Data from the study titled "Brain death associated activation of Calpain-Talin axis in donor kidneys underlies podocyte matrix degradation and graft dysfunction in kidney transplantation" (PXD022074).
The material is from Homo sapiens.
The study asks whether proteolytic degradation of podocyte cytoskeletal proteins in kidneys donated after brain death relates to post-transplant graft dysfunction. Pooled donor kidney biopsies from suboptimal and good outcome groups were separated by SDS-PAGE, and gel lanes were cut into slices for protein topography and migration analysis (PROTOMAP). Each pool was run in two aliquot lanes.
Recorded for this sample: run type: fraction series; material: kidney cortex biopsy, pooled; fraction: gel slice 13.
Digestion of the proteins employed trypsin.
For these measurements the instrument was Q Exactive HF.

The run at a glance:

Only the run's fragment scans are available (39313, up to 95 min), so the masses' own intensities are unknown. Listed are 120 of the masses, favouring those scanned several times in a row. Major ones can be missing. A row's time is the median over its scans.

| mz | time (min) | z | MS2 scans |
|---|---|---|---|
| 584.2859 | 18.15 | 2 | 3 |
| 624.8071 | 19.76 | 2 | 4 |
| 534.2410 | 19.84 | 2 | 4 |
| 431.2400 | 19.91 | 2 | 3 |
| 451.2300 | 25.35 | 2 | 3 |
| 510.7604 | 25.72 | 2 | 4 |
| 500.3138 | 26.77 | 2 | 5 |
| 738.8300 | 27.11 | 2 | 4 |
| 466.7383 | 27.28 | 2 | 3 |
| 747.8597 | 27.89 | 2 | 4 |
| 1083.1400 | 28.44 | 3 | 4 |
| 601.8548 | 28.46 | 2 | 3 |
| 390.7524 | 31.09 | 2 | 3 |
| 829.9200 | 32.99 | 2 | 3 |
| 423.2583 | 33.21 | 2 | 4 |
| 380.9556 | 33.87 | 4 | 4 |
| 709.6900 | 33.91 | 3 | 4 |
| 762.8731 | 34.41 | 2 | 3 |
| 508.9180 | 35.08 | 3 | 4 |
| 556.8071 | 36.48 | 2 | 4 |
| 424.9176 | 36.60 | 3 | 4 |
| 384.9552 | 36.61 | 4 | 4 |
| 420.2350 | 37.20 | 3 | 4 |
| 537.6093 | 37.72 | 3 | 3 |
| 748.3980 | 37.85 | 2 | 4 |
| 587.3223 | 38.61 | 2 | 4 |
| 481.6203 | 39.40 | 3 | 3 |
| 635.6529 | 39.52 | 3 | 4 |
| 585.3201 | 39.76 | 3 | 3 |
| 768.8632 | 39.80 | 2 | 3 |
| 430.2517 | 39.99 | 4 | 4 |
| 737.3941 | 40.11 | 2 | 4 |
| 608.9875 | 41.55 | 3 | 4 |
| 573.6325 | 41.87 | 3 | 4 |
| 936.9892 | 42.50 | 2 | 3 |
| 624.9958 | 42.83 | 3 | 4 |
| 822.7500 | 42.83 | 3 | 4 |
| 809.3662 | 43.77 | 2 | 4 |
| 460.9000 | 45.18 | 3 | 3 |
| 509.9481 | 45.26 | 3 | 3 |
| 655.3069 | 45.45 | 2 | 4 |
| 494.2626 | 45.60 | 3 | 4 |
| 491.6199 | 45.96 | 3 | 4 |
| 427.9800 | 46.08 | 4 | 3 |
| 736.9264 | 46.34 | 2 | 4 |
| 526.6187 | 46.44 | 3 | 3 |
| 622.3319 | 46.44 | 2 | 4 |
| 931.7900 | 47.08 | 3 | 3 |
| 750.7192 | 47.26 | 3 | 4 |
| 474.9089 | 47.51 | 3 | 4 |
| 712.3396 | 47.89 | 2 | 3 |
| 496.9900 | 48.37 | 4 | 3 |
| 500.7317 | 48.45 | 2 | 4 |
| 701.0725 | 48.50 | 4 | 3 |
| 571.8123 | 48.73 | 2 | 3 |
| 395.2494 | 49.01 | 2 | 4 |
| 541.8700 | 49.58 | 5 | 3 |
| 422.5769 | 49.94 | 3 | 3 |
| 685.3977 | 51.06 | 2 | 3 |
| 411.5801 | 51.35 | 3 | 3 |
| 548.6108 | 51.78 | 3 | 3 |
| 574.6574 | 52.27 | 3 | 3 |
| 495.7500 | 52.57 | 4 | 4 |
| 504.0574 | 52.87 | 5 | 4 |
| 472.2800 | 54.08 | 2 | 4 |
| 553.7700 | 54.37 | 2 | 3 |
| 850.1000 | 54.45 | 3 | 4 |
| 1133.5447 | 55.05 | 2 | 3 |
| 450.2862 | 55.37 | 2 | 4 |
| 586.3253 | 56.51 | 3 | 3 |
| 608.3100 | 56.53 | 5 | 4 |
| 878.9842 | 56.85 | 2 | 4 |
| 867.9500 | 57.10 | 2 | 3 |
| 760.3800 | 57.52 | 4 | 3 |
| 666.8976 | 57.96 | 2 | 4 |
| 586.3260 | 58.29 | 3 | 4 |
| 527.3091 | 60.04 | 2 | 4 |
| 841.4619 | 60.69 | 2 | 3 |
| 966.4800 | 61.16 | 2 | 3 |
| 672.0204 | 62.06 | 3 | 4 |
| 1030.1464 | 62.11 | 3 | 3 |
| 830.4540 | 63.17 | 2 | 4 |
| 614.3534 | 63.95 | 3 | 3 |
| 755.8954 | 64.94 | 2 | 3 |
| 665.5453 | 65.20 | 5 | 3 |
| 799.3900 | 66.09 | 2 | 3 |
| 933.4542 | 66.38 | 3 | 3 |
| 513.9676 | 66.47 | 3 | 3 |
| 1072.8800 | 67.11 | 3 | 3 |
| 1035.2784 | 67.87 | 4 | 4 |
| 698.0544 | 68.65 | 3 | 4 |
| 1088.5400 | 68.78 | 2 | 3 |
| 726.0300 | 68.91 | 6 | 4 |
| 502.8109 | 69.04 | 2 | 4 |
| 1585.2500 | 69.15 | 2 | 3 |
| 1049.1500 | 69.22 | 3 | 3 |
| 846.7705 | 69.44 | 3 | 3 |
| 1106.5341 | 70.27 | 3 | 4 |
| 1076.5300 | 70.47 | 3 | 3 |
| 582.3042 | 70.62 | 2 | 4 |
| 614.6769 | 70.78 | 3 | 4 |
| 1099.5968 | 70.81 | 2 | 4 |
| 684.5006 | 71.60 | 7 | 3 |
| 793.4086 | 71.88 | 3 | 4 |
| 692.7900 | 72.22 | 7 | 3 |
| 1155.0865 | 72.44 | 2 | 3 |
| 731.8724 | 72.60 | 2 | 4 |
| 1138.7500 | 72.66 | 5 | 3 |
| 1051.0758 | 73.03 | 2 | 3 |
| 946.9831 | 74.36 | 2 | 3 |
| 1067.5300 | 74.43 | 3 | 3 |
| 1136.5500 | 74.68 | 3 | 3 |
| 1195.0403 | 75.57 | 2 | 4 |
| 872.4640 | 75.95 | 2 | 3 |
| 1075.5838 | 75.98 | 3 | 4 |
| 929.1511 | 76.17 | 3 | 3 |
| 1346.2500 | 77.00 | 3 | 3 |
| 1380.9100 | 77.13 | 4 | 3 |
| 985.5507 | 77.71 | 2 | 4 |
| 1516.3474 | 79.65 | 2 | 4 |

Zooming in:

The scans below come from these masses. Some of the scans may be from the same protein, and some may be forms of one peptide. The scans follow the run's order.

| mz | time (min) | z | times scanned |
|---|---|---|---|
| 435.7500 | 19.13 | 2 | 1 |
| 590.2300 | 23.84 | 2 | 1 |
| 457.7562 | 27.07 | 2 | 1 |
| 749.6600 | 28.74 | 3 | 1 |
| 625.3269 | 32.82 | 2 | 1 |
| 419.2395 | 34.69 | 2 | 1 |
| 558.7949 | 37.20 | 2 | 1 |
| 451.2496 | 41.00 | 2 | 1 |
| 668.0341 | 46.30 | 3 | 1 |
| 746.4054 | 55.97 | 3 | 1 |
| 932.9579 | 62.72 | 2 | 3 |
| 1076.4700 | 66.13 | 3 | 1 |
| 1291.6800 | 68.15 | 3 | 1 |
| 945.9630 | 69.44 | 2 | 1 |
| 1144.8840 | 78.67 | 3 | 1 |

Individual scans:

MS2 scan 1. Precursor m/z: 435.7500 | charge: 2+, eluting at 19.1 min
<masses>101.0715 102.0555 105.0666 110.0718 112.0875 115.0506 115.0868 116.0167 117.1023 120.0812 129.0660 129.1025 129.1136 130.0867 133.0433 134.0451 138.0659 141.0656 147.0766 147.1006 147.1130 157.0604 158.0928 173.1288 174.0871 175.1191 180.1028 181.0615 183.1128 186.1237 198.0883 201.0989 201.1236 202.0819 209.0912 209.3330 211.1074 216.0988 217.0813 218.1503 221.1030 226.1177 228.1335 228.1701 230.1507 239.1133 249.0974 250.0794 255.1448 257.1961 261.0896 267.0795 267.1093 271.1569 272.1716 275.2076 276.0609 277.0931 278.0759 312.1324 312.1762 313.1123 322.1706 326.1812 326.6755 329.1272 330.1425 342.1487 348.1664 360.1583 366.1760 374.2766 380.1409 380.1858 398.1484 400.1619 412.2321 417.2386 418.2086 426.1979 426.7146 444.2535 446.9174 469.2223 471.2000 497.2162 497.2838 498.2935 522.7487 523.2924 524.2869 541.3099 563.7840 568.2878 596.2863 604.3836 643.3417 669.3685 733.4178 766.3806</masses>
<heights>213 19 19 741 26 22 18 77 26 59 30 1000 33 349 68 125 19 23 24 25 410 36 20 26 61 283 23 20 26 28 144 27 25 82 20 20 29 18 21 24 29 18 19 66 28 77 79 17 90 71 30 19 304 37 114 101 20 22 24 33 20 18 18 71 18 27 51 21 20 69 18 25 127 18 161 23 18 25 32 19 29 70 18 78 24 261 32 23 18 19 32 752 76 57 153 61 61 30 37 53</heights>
Explained peaks: 147.1130 [y1], 275.2076 [y2], 374.2766 [y3], 604.3836 [y5], 733.4178 [y6], 267.1093 [b2], 398.1484 [b3], 497.2162 [b4], 596.2863 [b5], 129.1025 [y1-H2O], 130.0867 [y1-NH3], 257.1961 [y2-H2O], 249.0974 [b2-H2O], 380.1409 [b3-H2O], 239.1133 [a2], 469.2223 [a4], 568.2878 [a5], 342.1487 [int EMV-H2O], 360.1583 [int EMV], 102.0555 [imm E], 110.0718 [imm H]
Shortlist: {"HEMVVKK": 0.90}
Source protein: Histidine--tRNA ligase, mitochondrial (HARS2, P49590)
Likely also present: NSQPATPR, charge 2, m/z 435.72; its peaks: 175.1191 [y1], 202.0819 [b2], 272.1716 [y2], 330.1425 [b3], 444.2535 [y4], 541.3099 [y5], 669.3685 [y6]

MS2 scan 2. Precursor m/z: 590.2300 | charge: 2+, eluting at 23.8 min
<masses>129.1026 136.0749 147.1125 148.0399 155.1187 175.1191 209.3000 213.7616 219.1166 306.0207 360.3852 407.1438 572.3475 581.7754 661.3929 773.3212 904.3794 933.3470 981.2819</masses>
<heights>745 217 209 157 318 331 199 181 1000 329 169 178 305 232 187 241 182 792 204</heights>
Explained peaks: 175.1191 [y1], 773.3212 [y6], 933.3470 [y7], 407.1438 [b3], 219.1166 [a2], 136.0749 [imm Y]
Shortlist: {"M[Oxidation]VC[Carbamidomethyl]SSTC[Carbamidomethyl]YR": 0.90}
Source protein: Serine--tRNA ligase, mitochondrial (SARS2, Q9NP81)

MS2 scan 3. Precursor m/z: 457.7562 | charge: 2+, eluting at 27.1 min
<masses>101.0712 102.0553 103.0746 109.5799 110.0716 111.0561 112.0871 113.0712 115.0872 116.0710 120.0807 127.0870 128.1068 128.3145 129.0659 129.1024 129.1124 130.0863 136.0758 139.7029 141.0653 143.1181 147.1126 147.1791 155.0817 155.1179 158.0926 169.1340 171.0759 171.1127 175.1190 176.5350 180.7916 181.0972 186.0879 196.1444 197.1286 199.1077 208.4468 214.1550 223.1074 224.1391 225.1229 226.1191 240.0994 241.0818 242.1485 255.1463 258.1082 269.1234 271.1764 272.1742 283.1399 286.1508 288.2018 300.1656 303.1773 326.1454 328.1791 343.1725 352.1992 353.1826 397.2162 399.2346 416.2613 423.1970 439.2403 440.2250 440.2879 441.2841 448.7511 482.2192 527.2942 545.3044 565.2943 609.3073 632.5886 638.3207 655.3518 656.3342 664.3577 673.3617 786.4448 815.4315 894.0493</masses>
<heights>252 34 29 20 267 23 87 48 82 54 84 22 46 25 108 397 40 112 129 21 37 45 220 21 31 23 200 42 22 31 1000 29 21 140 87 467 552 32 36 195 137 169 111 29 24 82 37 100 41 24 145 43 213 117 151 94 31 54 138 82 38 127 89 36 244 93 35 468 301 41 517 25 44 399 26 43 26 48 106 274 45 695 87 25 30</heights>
Explained peaks: 175.1190 [y1], 288.2018 [y2], 416.2613 [y3], 545.3044 [y4], 673.3617 [y5], 786.4448 [y6], 242.1485 [b2], 158.0926 [y1-NH3], 271.1764 [y2-NH3], 399.2346 [y3-NH3], 527.2942 [y4-H2O], 655.3518 [y5-H2O], 656.3342 [y5-NH3], 328.1791 [y5-H2O++], 224.1391 [b2-H2O], 225.1229 [b2-NH3], 352.1992 [b3-H2O], 353.1826 [b3-NH3], 482.2192 [b4-NH3], 101.0712 [a1], 214.1550 [a2], 448.7511 [prec-H2O++], 240.0994 [int QE-H2O], 258.1082 [int QE], 102.0553 [imm E], 112.0871 [imm R-NH3], 129.1124 [imm R]
Shortlist: {"QLQEQIR": 0.99}
Source protein: Serine--tRNA ligase, mitochondrial (SARS2, Q9NP81) (or a close relative)

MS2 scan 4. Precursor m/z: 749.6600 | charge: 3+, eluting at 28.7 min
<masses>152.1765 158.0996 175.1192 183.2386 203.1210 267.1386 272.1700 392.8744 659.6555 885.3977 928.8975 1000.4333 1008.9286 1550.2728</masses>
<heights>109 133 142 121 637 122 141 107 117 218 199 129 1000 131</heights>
Explained peaks: 175.1192 [y1], 272.1700 [y2], 885.3977 [y15++], 1008.9286 [y17++], 203.1210 [a2]
Shortlist: {"MVC[Carbamidomethyl]SSTC[Carbamidomethyl]YRAETNTGQEPR": 0.90}
Source protein: Serine--tRNA ligase, mitochondrial (SARS2, Q9NP81)

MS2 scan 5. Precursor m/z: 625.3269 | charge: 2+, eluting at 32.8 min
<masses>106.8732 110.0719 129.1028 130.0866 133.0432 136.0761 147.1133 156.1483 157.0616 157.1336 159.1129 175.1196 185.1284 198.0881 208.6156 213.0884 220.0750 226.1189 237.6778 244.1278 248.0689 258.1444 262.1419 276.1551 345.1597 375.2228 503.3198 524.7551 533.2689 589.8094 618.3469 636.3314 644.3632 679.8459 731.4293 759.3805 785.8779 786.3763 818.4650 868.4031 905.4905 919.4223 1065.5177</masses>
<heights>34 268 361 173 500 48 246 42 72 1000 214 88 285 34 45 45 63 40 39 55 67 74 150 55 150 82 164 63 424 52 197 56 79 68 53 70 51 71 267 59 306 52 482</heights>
Explained peaks: 147.1133 [y1], 262.1419 [y2], 375.2228 [y3], 503.3198 [y4], 618.3469 [y5], 731.4293 [y6], 818.4650 [y7], 905.4905 [y8], 1065.5177 [y9], 533.2689 [y9++], 589.8094 [y10++], 185.1284 [b2], 345.1597 [b3], 129.1028 [y1-H2O], 130.0866 [y1-NH3], 244.1278 [y2-H2O], 524.7551 [y9-NH3++], 157.1336 [a2], 220.0750 [int C[Carbamidomethyl]S-CO], 248.0689 [int C[Carbamidomethyl]S], 133.0432 [imm C(cam)]
Shortlist: {"AIC[Carbamidomethyl]SSIDKLDK": 0.99}
Source protein: Histidine--tRNA ligase, mitochondrial (HARS2, P49590)

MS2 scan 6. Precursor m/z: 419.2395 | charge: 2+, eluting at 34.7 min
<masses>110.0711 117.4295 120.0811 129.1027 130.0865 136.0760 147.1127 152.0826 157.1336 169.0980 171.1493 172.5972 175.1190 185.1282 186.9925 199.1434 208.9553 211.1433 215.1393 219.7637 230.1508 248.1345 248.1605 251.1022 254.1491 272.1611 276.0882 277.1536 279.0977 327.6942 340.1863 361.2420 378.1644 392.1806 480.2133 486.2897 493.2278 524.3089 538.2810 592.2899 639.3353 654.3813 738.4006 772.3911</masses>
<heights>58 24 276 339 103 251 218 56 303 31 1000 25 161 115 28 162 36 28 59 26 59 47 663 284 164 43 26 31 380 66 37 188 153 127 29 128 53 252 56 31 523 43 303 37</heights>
Explained peaks: 147.1127 [y1], 248.1605 [y2], 361.2420 [y3], 524.3089 [y4], 639.3353 [y5], 738.4006 [y6], 199.1434 [b2], 129.1027 [y1-H2O], 130.0865 [y1-NH3], 230.1508 [y2-H2O], 254.1491 [y4-NH3++], 171.1493 [a2], 215.1393 [int LT], 251.1022 [int DY-CO], 277.1536 [int YL], 279.0977 [int DY], 378.1644 [int VDY], 392.1806 [int DYL], 493.2278 [int DYLT], 136.0760 [imm Y]
Shortlist: {"VVDYLTK": 0.99}
Source protein: 5'-nucleotidase domain-containing protein 1 (NT5DC1, Q5TFE4)

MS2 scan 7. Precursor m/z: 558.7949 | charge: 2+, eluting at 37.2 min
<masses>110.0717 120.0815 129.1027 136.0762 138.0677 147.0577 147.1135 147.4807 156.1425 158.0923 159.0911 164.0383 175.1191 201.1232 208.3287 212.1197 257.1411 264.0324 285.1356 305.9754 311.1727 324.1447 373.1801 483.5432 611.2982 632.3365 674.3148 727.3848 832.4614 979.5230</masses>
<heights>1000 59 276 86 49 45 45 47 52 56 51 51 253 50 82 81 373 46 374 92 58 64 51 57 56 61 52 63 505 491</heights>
Explained peaks: 175.1191 [y1], 632.3365 [y5], 832.4614 [y7], 979.5230 [y8], 285.1356 [b2], 727.3848 [b6], 158.0923 [y1-NH3], 373.1801 [y3-NH3], 257.1411 [a2], 201.1232 [int SL], 110.0717 [imm H], 120.0815 [imm F]
Shortlist: {"HFSLLESQR": 0.99}
Source protein: Cytosolic iron-sulfur assembly component 3 (CIAO3, Q9H6Q4)

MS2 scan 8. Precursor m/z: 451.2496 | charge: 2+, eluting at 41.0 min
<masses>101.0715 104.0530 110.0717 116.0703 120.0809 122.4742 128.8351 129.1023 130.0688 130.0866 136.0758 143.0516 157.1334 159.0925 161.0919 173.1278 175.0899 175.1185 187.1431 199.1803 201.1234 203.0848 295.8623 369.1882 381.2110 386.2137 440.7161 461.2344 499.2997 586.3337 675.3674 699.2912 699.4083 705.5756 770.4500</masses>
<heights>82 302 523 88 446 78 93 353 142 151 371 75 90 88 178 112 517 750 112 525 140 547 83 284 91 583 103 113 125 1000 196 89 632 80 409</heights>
Explained peaks: 175.1185 [y1], 386.2137 [y3], 499.2997 [y4], 586.3337 [y5], 699.4083 [y6], 770.4500 [y7], 203.0848 [b2], 369.1882 [y3-NH3], 175.0899 [a2], 173.1278 [int IS-CO], 201.1234 [int IS], 104.0530 [imm M]
Shortlist: {"MAISIPNR": 0.99}
Source protein: Metalloreductase STEAP4 (STEAP4, Q687X5)

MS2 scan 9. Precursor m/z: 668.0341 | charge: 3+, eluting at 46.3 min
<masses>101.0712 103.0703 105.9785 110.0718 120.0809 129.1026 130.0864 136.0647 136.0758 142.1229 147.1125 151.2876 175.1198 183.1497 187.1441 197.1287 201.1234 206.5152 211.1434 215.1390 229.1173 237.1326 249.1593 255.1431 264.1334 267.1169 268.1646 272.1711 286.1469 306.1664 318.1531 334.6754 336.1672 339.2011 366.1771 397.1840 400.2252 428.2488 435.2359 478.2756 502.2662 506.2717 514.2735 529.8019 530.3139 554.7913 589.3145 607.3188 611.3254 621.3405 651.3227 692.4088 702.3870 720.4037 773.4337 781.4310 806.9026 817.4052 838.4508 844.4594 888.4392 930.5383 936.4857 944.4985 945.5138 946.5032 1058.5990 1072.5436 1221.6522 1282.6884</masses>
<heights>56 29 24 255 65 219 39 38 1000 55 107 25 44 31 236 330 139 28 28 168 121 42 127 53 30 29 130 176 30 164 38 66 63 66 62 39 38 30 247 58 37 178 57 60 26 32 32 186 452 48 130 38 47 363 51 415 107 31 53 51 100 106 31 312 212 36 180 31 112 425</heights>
Explained peaks: 175.1198 [y1], 272.1711 [y2], 400.2252 [y3], 514.2735 [y4], 611.3254 [y5], 306.1664 [y5++], 334.6754 [y6++], 781.4310 [y7], 944.4985 [y8], 1072.5436 [y9], 1282.6884 [y11], 215.1390 [b2], 621.3405 [b6], 720.4037 [b7], 930.5383 [b9], 1058.5990 [b10], 529.8019 [b10++], 1221.6522 [b11], 255.1431 [y2-NH3], 651.3227 [y6-NH3], 936.4857 [y17-NH3++], 197.1287 [b2-H2O], 268.1646 [b3-H2O], 702.3870 [b7-H2O], 187.1441 [a2], 692.4088 [a7], 183.1497 [int PL-CO], 211.1434 [int PL], 237.1326 [int HV], 318.1531 [int PTH-H2O], 336.1672 [int PTH], 339.2011 [int PLQ], 397.1840 [int GPNQ], 435.2359 [int PTHV], 502.2662 [int PLQY], 101.0712 [imm Q], 110.0718 [imm H], 136.0758 [imm Y]
Shortlist: {"ITAPTHVPLQYIGPNQPR": 0.99}
Source protein: Serine--tRNA ligase, mitochondrial (SARS2, Q9NP81)

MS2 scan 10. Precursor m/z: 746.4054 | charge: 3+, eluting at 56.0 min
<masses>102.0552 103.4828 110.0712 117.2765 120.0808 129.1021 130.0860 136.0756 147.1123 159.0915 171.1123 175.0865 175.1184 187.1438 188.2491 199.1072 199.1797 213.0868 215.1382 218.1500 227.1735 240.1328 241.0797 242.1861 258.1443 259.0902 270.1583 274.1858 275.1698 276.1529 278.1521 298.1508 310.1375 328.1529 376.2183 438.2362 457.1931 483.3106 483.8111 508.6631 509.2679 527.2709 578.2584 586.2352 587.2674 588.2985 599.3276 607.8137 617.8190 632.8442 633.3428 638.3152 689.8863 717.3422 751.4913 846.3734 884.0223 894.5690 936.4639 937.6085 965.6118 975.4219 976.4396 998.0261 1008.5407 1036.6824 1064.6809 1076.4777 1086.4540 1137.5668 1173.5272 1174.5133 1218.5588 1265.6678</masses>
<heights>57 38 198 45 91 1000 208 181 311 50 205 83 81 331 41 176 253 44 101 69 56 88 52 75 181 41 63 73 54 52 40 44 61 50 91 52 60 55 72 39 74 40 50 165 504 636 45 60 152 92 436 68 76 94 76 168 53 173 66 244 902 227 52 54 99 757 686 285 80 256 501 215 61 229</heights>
Explained peaks: 147.1123 [y1], 218.1500 [y2], 376.2183 [y4], 588.2985 [y6], 717.3422 [y7], 846.3734 [y8], 975.4219 [y9], 1076.4777 [y10], 1173.5272 [y11], 587.2674 [y11++], 215.1382 [b2], 894.5690 [b8], 965.6118 [b9], 483.3106 [b9++], 1064.6809 [b10], 129.1021 [y1-H2O], 130.0860 [y1-NH3], 578.2584 [y11-H2O++], 187.1438 [a2], 1036.6824 [a10], 171.1123 [int AV], 199.1072 [int PT], 199.1797 [int LL-CO], 213.0868 [int PD], 227.1735 [int LL], 241.0797 [int EE-H2O], 259.0902 [int EE], 457.1931 [int PTEE], 586.2352 [int PTEEE], 102.0552 [imm E]
Shortlist: {"TLSLRPLLAVPTEEEPDSAAK": 0.99}
Source protein: Hydroxyproline dehydrogenase (PRODH2, Q9UF12)

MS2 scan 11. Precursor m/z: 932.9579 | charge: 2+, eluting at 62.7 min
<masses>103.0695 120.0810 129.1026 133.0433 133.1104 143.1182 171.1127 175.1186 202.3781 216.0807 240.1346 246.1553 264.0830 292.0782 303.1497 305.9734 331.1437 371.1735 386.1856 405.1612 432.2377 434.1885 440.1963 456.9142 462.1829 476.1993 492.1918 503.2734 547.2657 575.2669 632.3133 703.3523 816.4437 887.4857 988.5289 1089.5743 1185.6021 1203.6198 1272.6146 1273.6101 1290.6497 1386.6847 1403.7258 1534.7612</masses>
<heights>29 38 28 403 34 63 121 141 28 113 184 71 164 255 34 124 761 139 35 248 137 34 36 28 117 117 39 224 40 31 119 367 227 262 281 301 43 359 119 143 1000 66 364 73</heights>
Explained peaks: 175.1186 [y1], 246.1553 [y2], 432.2377 [y3], 503.2734 [y4], 632.3133 [y5], 703.3523 [y6], 816.4437 [y7], 887.4857 [y8], 988.5289 [y9], 1089.5743 [y10], 1203.6198 [y11], 1290.6497 [y12], 1403.7258 [y13], 1534.7612 [y14], 171.1127 [b2], 331.1437 [b3], 462.1829 [b4], 575.2669 [b5], 1185.6021 [y11-H2O], 1272.6146 [y12-H2O], 1273.6101 [y12-NH3], 1386.6847 [y13-NH3], 143.1182 [a2], 303.1497 [a3], 434.1885 [a4], 264.0830 [int C[Carbamidomethyl]M-CO], 292.0782 [int C[Carbamidomethyl]M], 405.1612 [int C[Carbamidomethyl]ML], 492.1918 [int C[Carbamidomethyl]MLS], 133.0433 [imm C(cam)]
Shortlist: {"AVC[Carbamidomethyl]MLSNTTAIAEAWAR": 0.99}
Source protein: Tubulin alpha-1B chain (TUBA1B, P68363) (or a close relative)

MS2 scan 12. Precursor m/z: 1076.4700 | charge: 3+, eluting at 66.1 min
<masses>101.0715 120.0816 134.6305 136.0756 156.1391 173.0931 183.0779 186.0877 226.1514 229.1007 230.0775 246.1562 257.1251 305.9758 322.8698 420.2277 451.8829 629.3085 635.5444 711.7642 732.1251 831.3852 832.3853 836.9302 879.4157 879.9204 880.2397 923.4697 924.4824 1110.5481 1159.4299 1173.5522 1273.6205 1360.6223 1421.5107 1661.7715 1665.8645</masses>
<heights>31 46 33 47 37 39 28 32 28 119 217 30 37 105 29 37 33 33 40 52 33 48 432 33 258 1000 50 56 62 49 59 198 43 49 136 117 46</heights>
Explained peaks: 420.2277 [y3], 832.3853 [y7], 1173.5522 [y10], 1159.4299 [b8], 1421.5107 [b10], 257.1251 [int AGQ], 101.0715 [imm Q], 120.0816 [imm F], 136.0756 [imm Y]
Shortlist: {"YREFC[Carbamidomethyl]QC[Carbamidomethyl]DFDIAGQFDPMIPDAEC[Carbamidomethyl]LK selected as M+2": 0.60}
Source protein: Histidine--tRNA ligase, mitochondrial (HARS2, P49590), if the peptide is right

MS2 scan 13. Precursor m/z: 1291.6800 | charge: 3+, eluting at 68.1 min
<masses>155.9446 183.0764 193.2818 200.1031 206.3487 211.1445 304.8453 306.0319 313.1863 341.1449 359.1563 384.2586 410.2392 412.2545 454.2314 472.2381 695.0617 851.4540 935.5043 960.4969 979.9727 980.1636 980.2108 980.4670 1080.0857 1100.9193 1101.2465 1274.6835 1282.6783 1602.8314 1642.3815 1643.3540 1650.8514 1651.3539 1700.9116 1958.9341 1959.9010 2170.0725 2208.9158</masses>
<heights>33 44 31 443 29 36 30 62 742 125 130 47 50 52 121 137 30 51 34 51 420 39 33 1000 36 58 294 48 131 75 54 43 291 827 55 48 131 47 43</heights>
Explained peaks: 1282.6783 [y11], 1651.3539 [y30++], 1700.9116 [y31++], 359.1563 [b4], 472.2381 [b5], 1602.8314 [b30++], 1642.3815 [y30-H2O++], 341.1449 [b4-H2O], 454.2314 [b5-H2O]
Shortlist: {"DGSVLVPPALQ[Deamidated]SYLGTDRITAPTHVPLQYIGPNQPR selected as M+1": 0.35, "DGSVLVPPALQSYLGTDRITAPTHVPLQYIGPN[Deamidated]QPR selected as M+1": 0.15, "DGSVLVPPALQSYLGTDRITAPTHVPLQYIGPNQ[Deamidated]PR selected as M+1": 0.05}
Source protein: Serine--tRNA ligase, mitochondrial (SARS2, Q9NP81), if the peptide is right

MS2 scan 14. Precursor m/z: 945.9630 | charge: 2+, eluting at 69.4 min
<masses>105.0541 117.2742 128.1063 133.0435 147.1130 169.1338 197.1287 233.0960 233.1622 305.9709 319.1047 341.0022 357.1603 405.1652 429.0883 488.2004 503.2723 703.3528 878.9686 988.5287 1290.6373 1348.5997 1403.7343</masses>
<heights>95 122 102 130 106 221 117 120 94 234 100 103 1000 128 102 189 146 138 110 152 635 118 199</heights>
Explained peaks: 503.2723 [y4], 703.3528 [y6], 988.5287 [y9], 1290.6373 [y12], 1403.7343 [y13], 197.1287 [b2], 357.1603 [b3], 488.2004 [b4], 169.1338 [a2], 405.1652 [int C[Carbamidomethyl]ML], 133.0435 [imm C(cam)]
Shortlist: {"[Delta:H(2)C(2)]-AVC[Carbamidomethyl]MLSNTTAIAEAWAR": 0.40}
Source protein: Tubulin alpha-1B chain (TUBA1B, P68363) (or a close relative), if the peptide is right

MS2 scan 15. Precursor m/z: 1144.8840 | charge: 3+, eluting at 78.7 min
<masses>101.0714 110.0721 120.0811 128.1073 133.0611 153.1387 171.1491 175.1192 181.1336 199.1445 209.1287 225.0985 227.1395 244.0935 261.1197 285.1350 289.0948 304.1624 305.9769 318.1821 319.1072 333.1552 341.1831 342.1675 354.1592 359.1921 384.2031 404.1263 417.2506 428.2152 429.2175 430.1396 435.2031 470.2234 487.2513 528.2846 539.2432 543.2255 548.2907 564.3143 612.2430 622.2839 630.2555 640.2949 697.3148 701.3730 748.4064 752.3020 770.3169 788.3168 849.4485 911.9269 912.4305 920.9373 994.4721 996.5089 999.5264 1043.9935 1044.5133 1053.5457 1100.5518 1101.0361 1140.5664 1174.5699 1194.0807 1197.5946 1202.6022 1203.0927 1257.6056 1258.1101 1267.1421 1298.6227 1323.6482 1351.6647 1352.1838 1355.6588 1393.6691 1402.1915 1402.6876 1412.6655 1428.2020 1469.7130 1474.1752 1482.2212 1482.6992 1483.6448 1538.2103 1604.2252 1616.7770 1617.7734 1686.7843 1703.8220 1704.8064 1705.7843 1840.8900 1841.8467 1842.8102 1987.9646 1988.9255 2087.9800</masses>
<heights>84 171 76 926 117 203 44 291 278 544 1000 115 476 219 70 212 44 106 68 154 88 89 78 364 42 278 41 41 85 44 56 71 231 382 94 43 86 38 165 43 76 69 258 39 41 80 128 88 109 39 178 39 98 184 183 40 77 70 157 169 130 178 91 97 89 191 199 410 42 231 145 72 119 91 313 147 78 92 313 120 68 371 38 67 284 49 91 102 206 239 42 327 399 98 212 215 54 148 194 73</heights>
Explained peaks: 175.1192 [y1], 304.1624 [y2], 435.2031 [y3], 548.2907 [y4], 748.4064 [y6], 849.4485 [y7], 996.5089 [y8], 1053.5457 [y9], 1140.5664 [y10], 1197.5946 [y11], 1298.6227 [y12], 1355.6588 [y13], 1412.6655 [y14], 1469.7130 [y15], 1616.7770 [y16], 1703.8220 [y17], 1840.8900 [y18], 920.9373 [y18++], 1987.9646 [y19], 994.4721 [y19++], 1043.9935 [y20++], 1100.5518 [y21++], 1202.6022 [y23++], 1351.6647 [y26++], 1402.1915 [y27++], 1482.2212 [y28++], 227.1395 [b2], 342.1675 [b3], 470.2234 [b4], 630.2555 [b5], 788.3168 [b7], 1686.7843 [y17-NH3], 911.9269 [y18-H2O++], 912.4305 [y18-NH3++], 1194.0807 [y23-NH3++], 1257.6056 [y24-H2O++], 1258.1101 [y24-NH3++], 1393.6691 [y27-NH3++], 209.1287 [b2-H2O], 612.2430 [b5-H2O], 770.3169 [b7-H2O], 128.1073 [a1], 199.1445 [a2], 225.0985 [int HS], 244.0935 [int DQ], 285.1350 [int FH], 289.0948 [int QC[Carbamidomethyl]], 318.1821 [int GFL], 319.1072 [int C[Carbamidomethyl]TG], 333.1552 [int QGF], 384.2031 [int VFH], 404.1263 [int DQC[Carbamidomethyl]], 417.2506 [int GFLV], 101.0714 [imm Q], 110.0721 [imm H], 120.0811 [imm F], 1617.7734 [y16 iso1]
Shortlist: {"[Acetyl]-LADQC[Carbamidomethyl]TGLQGFLVFHSFGGGTGSGFTSLLMER": 0.90}
Source protein: Tubulin alpha-1B chain (TUBA1B, P68363) (or a close relative)

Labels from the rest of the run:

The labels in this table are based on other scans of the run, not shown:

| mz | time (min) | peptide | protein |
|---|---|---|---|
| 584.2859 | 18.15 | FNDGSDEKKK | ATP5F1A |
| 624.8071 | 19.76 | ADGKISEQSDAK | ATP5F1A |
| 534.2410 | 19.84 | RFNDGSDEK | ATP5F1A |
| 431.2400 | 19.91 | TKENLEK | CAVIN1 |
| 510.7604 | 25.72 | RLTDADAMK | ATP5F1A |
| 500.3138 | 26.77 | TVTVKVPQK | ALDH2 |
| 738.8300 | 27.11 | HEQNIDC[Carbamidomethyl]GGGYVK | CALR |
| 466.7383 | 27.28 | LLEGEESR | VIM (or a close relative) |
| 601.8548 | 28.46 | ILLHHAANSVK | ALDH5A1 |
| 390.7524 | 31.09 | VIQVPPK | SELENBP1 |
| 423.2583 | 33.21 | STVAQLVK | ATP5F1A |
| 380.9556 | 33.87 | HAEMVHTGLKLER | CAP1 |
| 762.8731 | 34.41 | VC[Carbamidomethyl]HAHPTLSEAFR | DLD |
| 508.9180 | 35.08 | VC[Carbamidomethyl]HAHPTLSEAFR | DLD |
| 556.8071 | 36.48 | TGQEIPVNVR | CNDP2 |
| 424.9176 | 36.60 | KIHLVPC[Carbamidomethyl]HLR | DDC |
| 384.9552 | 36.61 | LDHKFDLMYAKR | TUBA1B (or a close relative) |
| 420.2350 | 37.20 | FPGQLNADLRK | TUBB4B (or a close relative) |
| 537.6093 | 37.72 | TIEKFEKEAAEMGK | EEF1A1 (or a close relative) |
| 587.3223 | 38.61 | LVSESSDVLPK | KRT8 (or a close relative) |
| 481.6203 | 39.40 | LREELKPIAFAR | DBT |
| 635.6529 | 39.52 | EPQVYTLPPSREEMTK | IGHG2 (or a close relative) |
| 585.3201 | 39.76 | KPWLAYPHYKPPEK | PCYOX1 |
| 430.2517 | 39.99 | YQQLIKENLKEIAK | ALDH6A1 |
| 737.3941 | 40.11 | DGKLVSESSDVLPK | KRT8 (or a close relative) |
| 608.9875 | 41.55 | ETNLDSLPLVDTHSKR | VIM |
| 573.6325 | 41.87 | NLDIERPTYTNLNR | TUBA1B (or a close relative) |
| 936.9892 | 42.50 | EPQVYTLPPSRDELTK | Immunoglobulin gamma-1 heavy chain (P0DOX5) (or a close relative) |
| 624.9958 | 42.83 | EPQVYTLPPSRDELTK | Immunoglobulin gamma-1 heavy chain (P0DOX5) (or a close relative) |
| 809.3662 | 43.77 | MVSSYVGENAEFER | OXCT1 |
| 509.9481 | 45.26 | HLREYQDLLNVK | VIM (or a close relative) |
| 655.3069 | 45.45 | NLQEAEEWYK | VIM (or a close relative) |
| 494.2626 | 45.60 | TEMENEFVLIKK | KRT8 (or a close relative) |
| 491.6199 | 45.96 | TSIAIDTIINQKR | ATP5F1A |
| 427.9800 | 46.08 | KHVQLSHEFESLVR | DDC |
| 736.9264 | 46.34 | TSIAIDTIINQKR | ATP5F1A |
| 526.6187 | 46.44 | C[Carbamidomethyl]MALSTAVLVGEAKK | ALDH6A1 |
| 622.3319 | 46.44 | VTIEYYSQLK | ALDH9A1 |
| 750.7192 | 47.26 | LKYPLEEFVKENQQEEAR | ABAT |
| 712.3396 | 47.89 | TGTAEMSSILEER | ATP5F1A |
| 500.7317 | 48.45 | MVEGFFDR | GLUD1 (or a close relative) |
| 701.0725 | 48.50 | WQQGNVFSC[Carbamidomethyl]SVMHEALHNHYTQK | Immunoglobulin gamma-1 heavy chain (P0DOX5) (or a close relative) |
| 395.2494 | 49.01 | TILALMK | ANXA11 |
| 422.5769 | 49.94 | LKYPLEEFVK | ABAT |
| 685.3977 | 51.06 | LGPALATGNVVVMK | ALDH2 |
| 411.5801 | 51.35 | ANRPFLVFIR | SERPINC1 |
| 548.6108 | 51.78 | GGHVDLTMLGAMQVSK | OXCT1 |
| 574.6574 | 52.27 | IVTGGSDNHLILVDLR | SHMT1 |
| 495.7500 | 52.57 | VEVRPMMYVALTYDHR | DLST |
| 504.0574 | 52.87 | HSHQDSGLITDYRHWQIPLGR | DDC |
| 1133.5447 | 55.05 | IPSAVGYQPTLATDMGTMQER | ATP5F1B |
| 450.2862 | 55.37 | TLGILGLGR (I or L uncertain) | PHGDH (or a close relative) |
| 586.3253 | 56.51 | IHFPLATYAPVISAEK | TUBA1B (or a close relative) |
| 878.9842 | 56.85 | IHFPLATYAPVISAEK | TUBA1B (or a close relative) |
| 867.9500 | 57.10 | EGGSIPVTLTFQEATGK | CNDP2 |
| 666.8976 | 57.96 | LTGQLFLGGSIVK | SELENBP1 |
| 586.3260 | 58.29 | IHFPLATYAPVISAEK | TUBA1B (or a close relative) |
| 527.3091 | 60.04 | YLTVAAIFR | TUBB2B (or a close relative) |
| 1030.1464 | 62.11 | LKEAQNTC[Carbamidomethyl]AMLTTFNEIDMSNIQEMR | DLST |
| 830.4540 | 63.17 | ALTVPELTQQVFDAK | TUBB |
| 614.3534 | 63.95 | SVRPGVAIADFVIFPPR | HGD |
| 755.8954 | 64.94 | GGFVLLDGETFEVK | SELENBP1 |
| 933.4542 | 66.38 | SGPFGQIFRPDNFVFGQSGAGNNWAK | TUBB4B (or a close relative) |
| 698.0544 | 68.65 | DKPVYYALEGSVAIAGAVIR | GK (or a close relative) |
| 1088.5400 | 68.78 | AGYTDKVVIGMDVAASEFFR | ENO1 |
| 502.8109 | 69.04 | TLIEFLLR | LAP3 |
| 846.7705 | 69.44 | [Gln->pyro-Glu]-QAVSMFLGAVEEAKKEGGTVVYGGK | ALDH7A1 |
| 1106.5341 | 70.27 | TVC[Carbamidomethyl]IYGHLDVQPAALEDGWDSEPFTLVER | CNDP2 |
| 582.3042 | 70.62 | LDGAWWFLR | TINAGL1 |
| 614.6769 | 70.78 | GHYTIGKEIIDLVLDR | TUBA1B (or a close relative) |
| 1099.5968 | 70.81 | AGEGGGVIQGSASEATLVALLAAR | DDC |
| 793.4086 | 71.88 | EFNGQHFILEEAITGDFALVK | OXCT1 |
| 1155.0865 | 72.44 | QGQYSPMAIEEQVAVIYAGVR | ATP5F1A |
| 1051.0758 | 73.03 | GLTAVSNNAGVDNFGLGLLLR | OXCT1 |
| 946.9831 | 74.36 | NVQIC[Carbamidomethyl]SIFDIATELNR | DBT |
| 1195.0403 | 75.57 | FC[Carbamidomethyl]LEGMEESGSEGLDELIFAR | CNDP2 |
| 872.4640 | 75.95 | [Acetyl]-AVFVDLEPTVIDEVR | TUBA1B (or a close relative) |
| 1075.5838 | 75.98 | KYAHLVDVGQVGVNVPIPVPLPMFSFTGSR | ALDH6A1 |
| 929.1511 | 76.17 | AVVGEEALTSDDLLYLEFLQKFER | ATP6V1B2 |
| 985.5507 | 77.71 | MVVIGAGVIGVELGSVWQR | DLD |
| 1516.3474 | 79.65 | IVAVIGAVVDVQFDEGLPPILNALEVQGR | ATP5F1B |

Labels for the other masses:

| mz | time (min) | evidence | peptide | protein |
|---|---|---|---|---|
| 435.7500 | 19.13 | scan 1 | HEMVVKK | HARS2 |
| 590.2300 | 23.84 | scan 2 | M[Oxidation]VC[Carbamidomethyl]SSTC[Carbamidomethyl]YR | SARS2 |
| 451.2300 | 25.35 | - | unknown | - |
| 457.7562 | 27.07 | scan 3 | QLQEQIR | SARS2 (or a close relative) |
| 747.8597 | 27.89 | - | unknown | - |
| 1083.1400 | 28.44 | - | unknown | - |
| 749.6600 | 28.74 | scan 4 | MVC[Carbamidomethyl]SSTC[Carbamidomethyl]YRAETNTGQEPR | SARS2 |
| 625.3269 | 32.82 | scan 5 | AIC[Carbamidomethyl]SSIDKLDK | HARS2 |
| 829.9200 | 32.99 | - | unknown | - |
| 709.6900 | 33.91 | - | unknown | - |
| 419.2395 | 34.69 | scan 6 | VVDYLTK | NT5DC1 |
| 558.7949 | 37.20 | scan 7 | HFSLLESQR | CIAO3 |
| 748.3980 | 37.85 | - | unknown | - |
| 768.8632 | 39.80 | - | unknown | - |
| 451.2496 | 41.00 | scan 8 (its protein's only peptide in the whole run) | MAISIPNR | STEAP4 (rests on one peptide) |
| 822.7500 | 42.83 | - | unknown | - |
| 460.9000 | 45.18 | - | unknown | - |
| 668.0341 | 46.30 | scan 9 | ITAPTHVPLQYIGPNQPR | SARS2 |
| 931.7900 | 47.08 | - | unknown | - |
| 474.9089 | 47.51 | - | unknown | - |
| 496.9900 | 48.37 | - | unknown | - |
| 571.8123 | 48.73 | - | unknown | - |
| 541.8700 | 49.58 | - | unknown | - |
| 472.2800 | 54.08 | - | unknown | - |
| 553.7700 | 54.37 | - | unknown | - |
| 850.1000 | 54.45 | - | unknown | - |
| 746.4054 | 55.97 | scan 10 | TLSLRPLLAVPTEEEPDSAAK | PRODH2 |
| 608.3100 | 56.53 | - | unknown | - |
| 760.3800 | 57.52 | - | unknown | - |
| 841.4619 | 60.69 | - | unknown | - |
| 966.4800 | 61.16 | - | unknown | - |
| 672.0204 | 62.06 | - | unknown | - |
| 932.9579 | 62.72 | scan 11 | AVC[Carbamidomethyl]MLSNTTAIAEAWAR | TUBA1B (or a close relative) |
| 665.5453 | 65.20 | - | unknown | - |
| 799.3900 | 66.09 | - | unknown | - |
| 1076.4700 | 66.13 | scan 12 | YREFC[Carbamidomethyl]QC[Carbamidomethyl]DFDIAGQFDPMIPDAEC[Carbamidomethyl]LK selected as M+2 (uncertain) | HARS2, if the peptide is right |
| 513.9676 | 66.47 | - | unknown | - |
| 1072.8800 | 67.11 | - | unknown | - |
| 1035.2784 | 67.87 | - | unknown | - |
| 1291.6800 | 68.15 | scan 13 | DGSVLVPPALQ[Deamidated]SYLGTDRITAPTHVPLQYIGPNQPR selected as M+1 (only a guess) | SARS2, if the peptide is right |
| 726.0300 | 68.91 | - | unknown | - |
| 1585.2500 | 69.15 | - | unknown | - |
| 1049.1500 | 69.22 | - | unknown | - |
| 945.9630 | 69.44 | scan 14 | [Delta:H(2)C(2)]-AVC[Carbamidomethyl]MLSNTTAIAEAWAR (only a guess) | TUBA1B (or a close relative), if the peptide is right |
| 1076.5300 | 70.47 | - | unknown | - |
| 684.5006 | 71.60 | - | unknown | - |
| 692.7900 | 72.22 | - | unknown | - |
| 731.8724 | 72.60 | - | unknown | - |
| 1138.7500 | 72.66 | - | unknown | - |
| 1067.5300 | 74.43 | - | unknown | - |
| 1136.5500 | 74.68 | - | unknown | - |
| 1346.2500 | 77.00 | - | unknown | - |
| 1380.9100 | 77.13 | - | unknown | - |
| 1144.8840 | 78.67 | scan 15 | [Acetyl]-LADQC[Carbamidomethyl]TGLQGFLVFHSFGGGTGSGFTSLLMER | TUBA1B (or a close relative) |

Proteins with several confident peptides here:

- Scans 1 and 5: 2 peptides of Histidine--tRNA ligase, mitochondrial (HARS2, P49590). These scans cover residues 234-244 and 252-258 of its 506 residues. Scan 12 may belong here too.
- Scans 2, 3, 4 and 9: 4 peptides of Serine--tRNA ligase, mitochondrial (SARS2, Q9NP81). These scans cover residues 98-104, 322-340 and 490-507 of its 518 residues. 1 of the peptides could also come from a close relative. Scan 13 may belong here too.
- Scans 11 and 15: 2 peptides of Tubulin alpha-1B chain (TUBA1B, P68363). These scans cover residues 125-156 and 374-390 of its 451 residues. Each could also come from a close relative. Scan 14 may belong here too.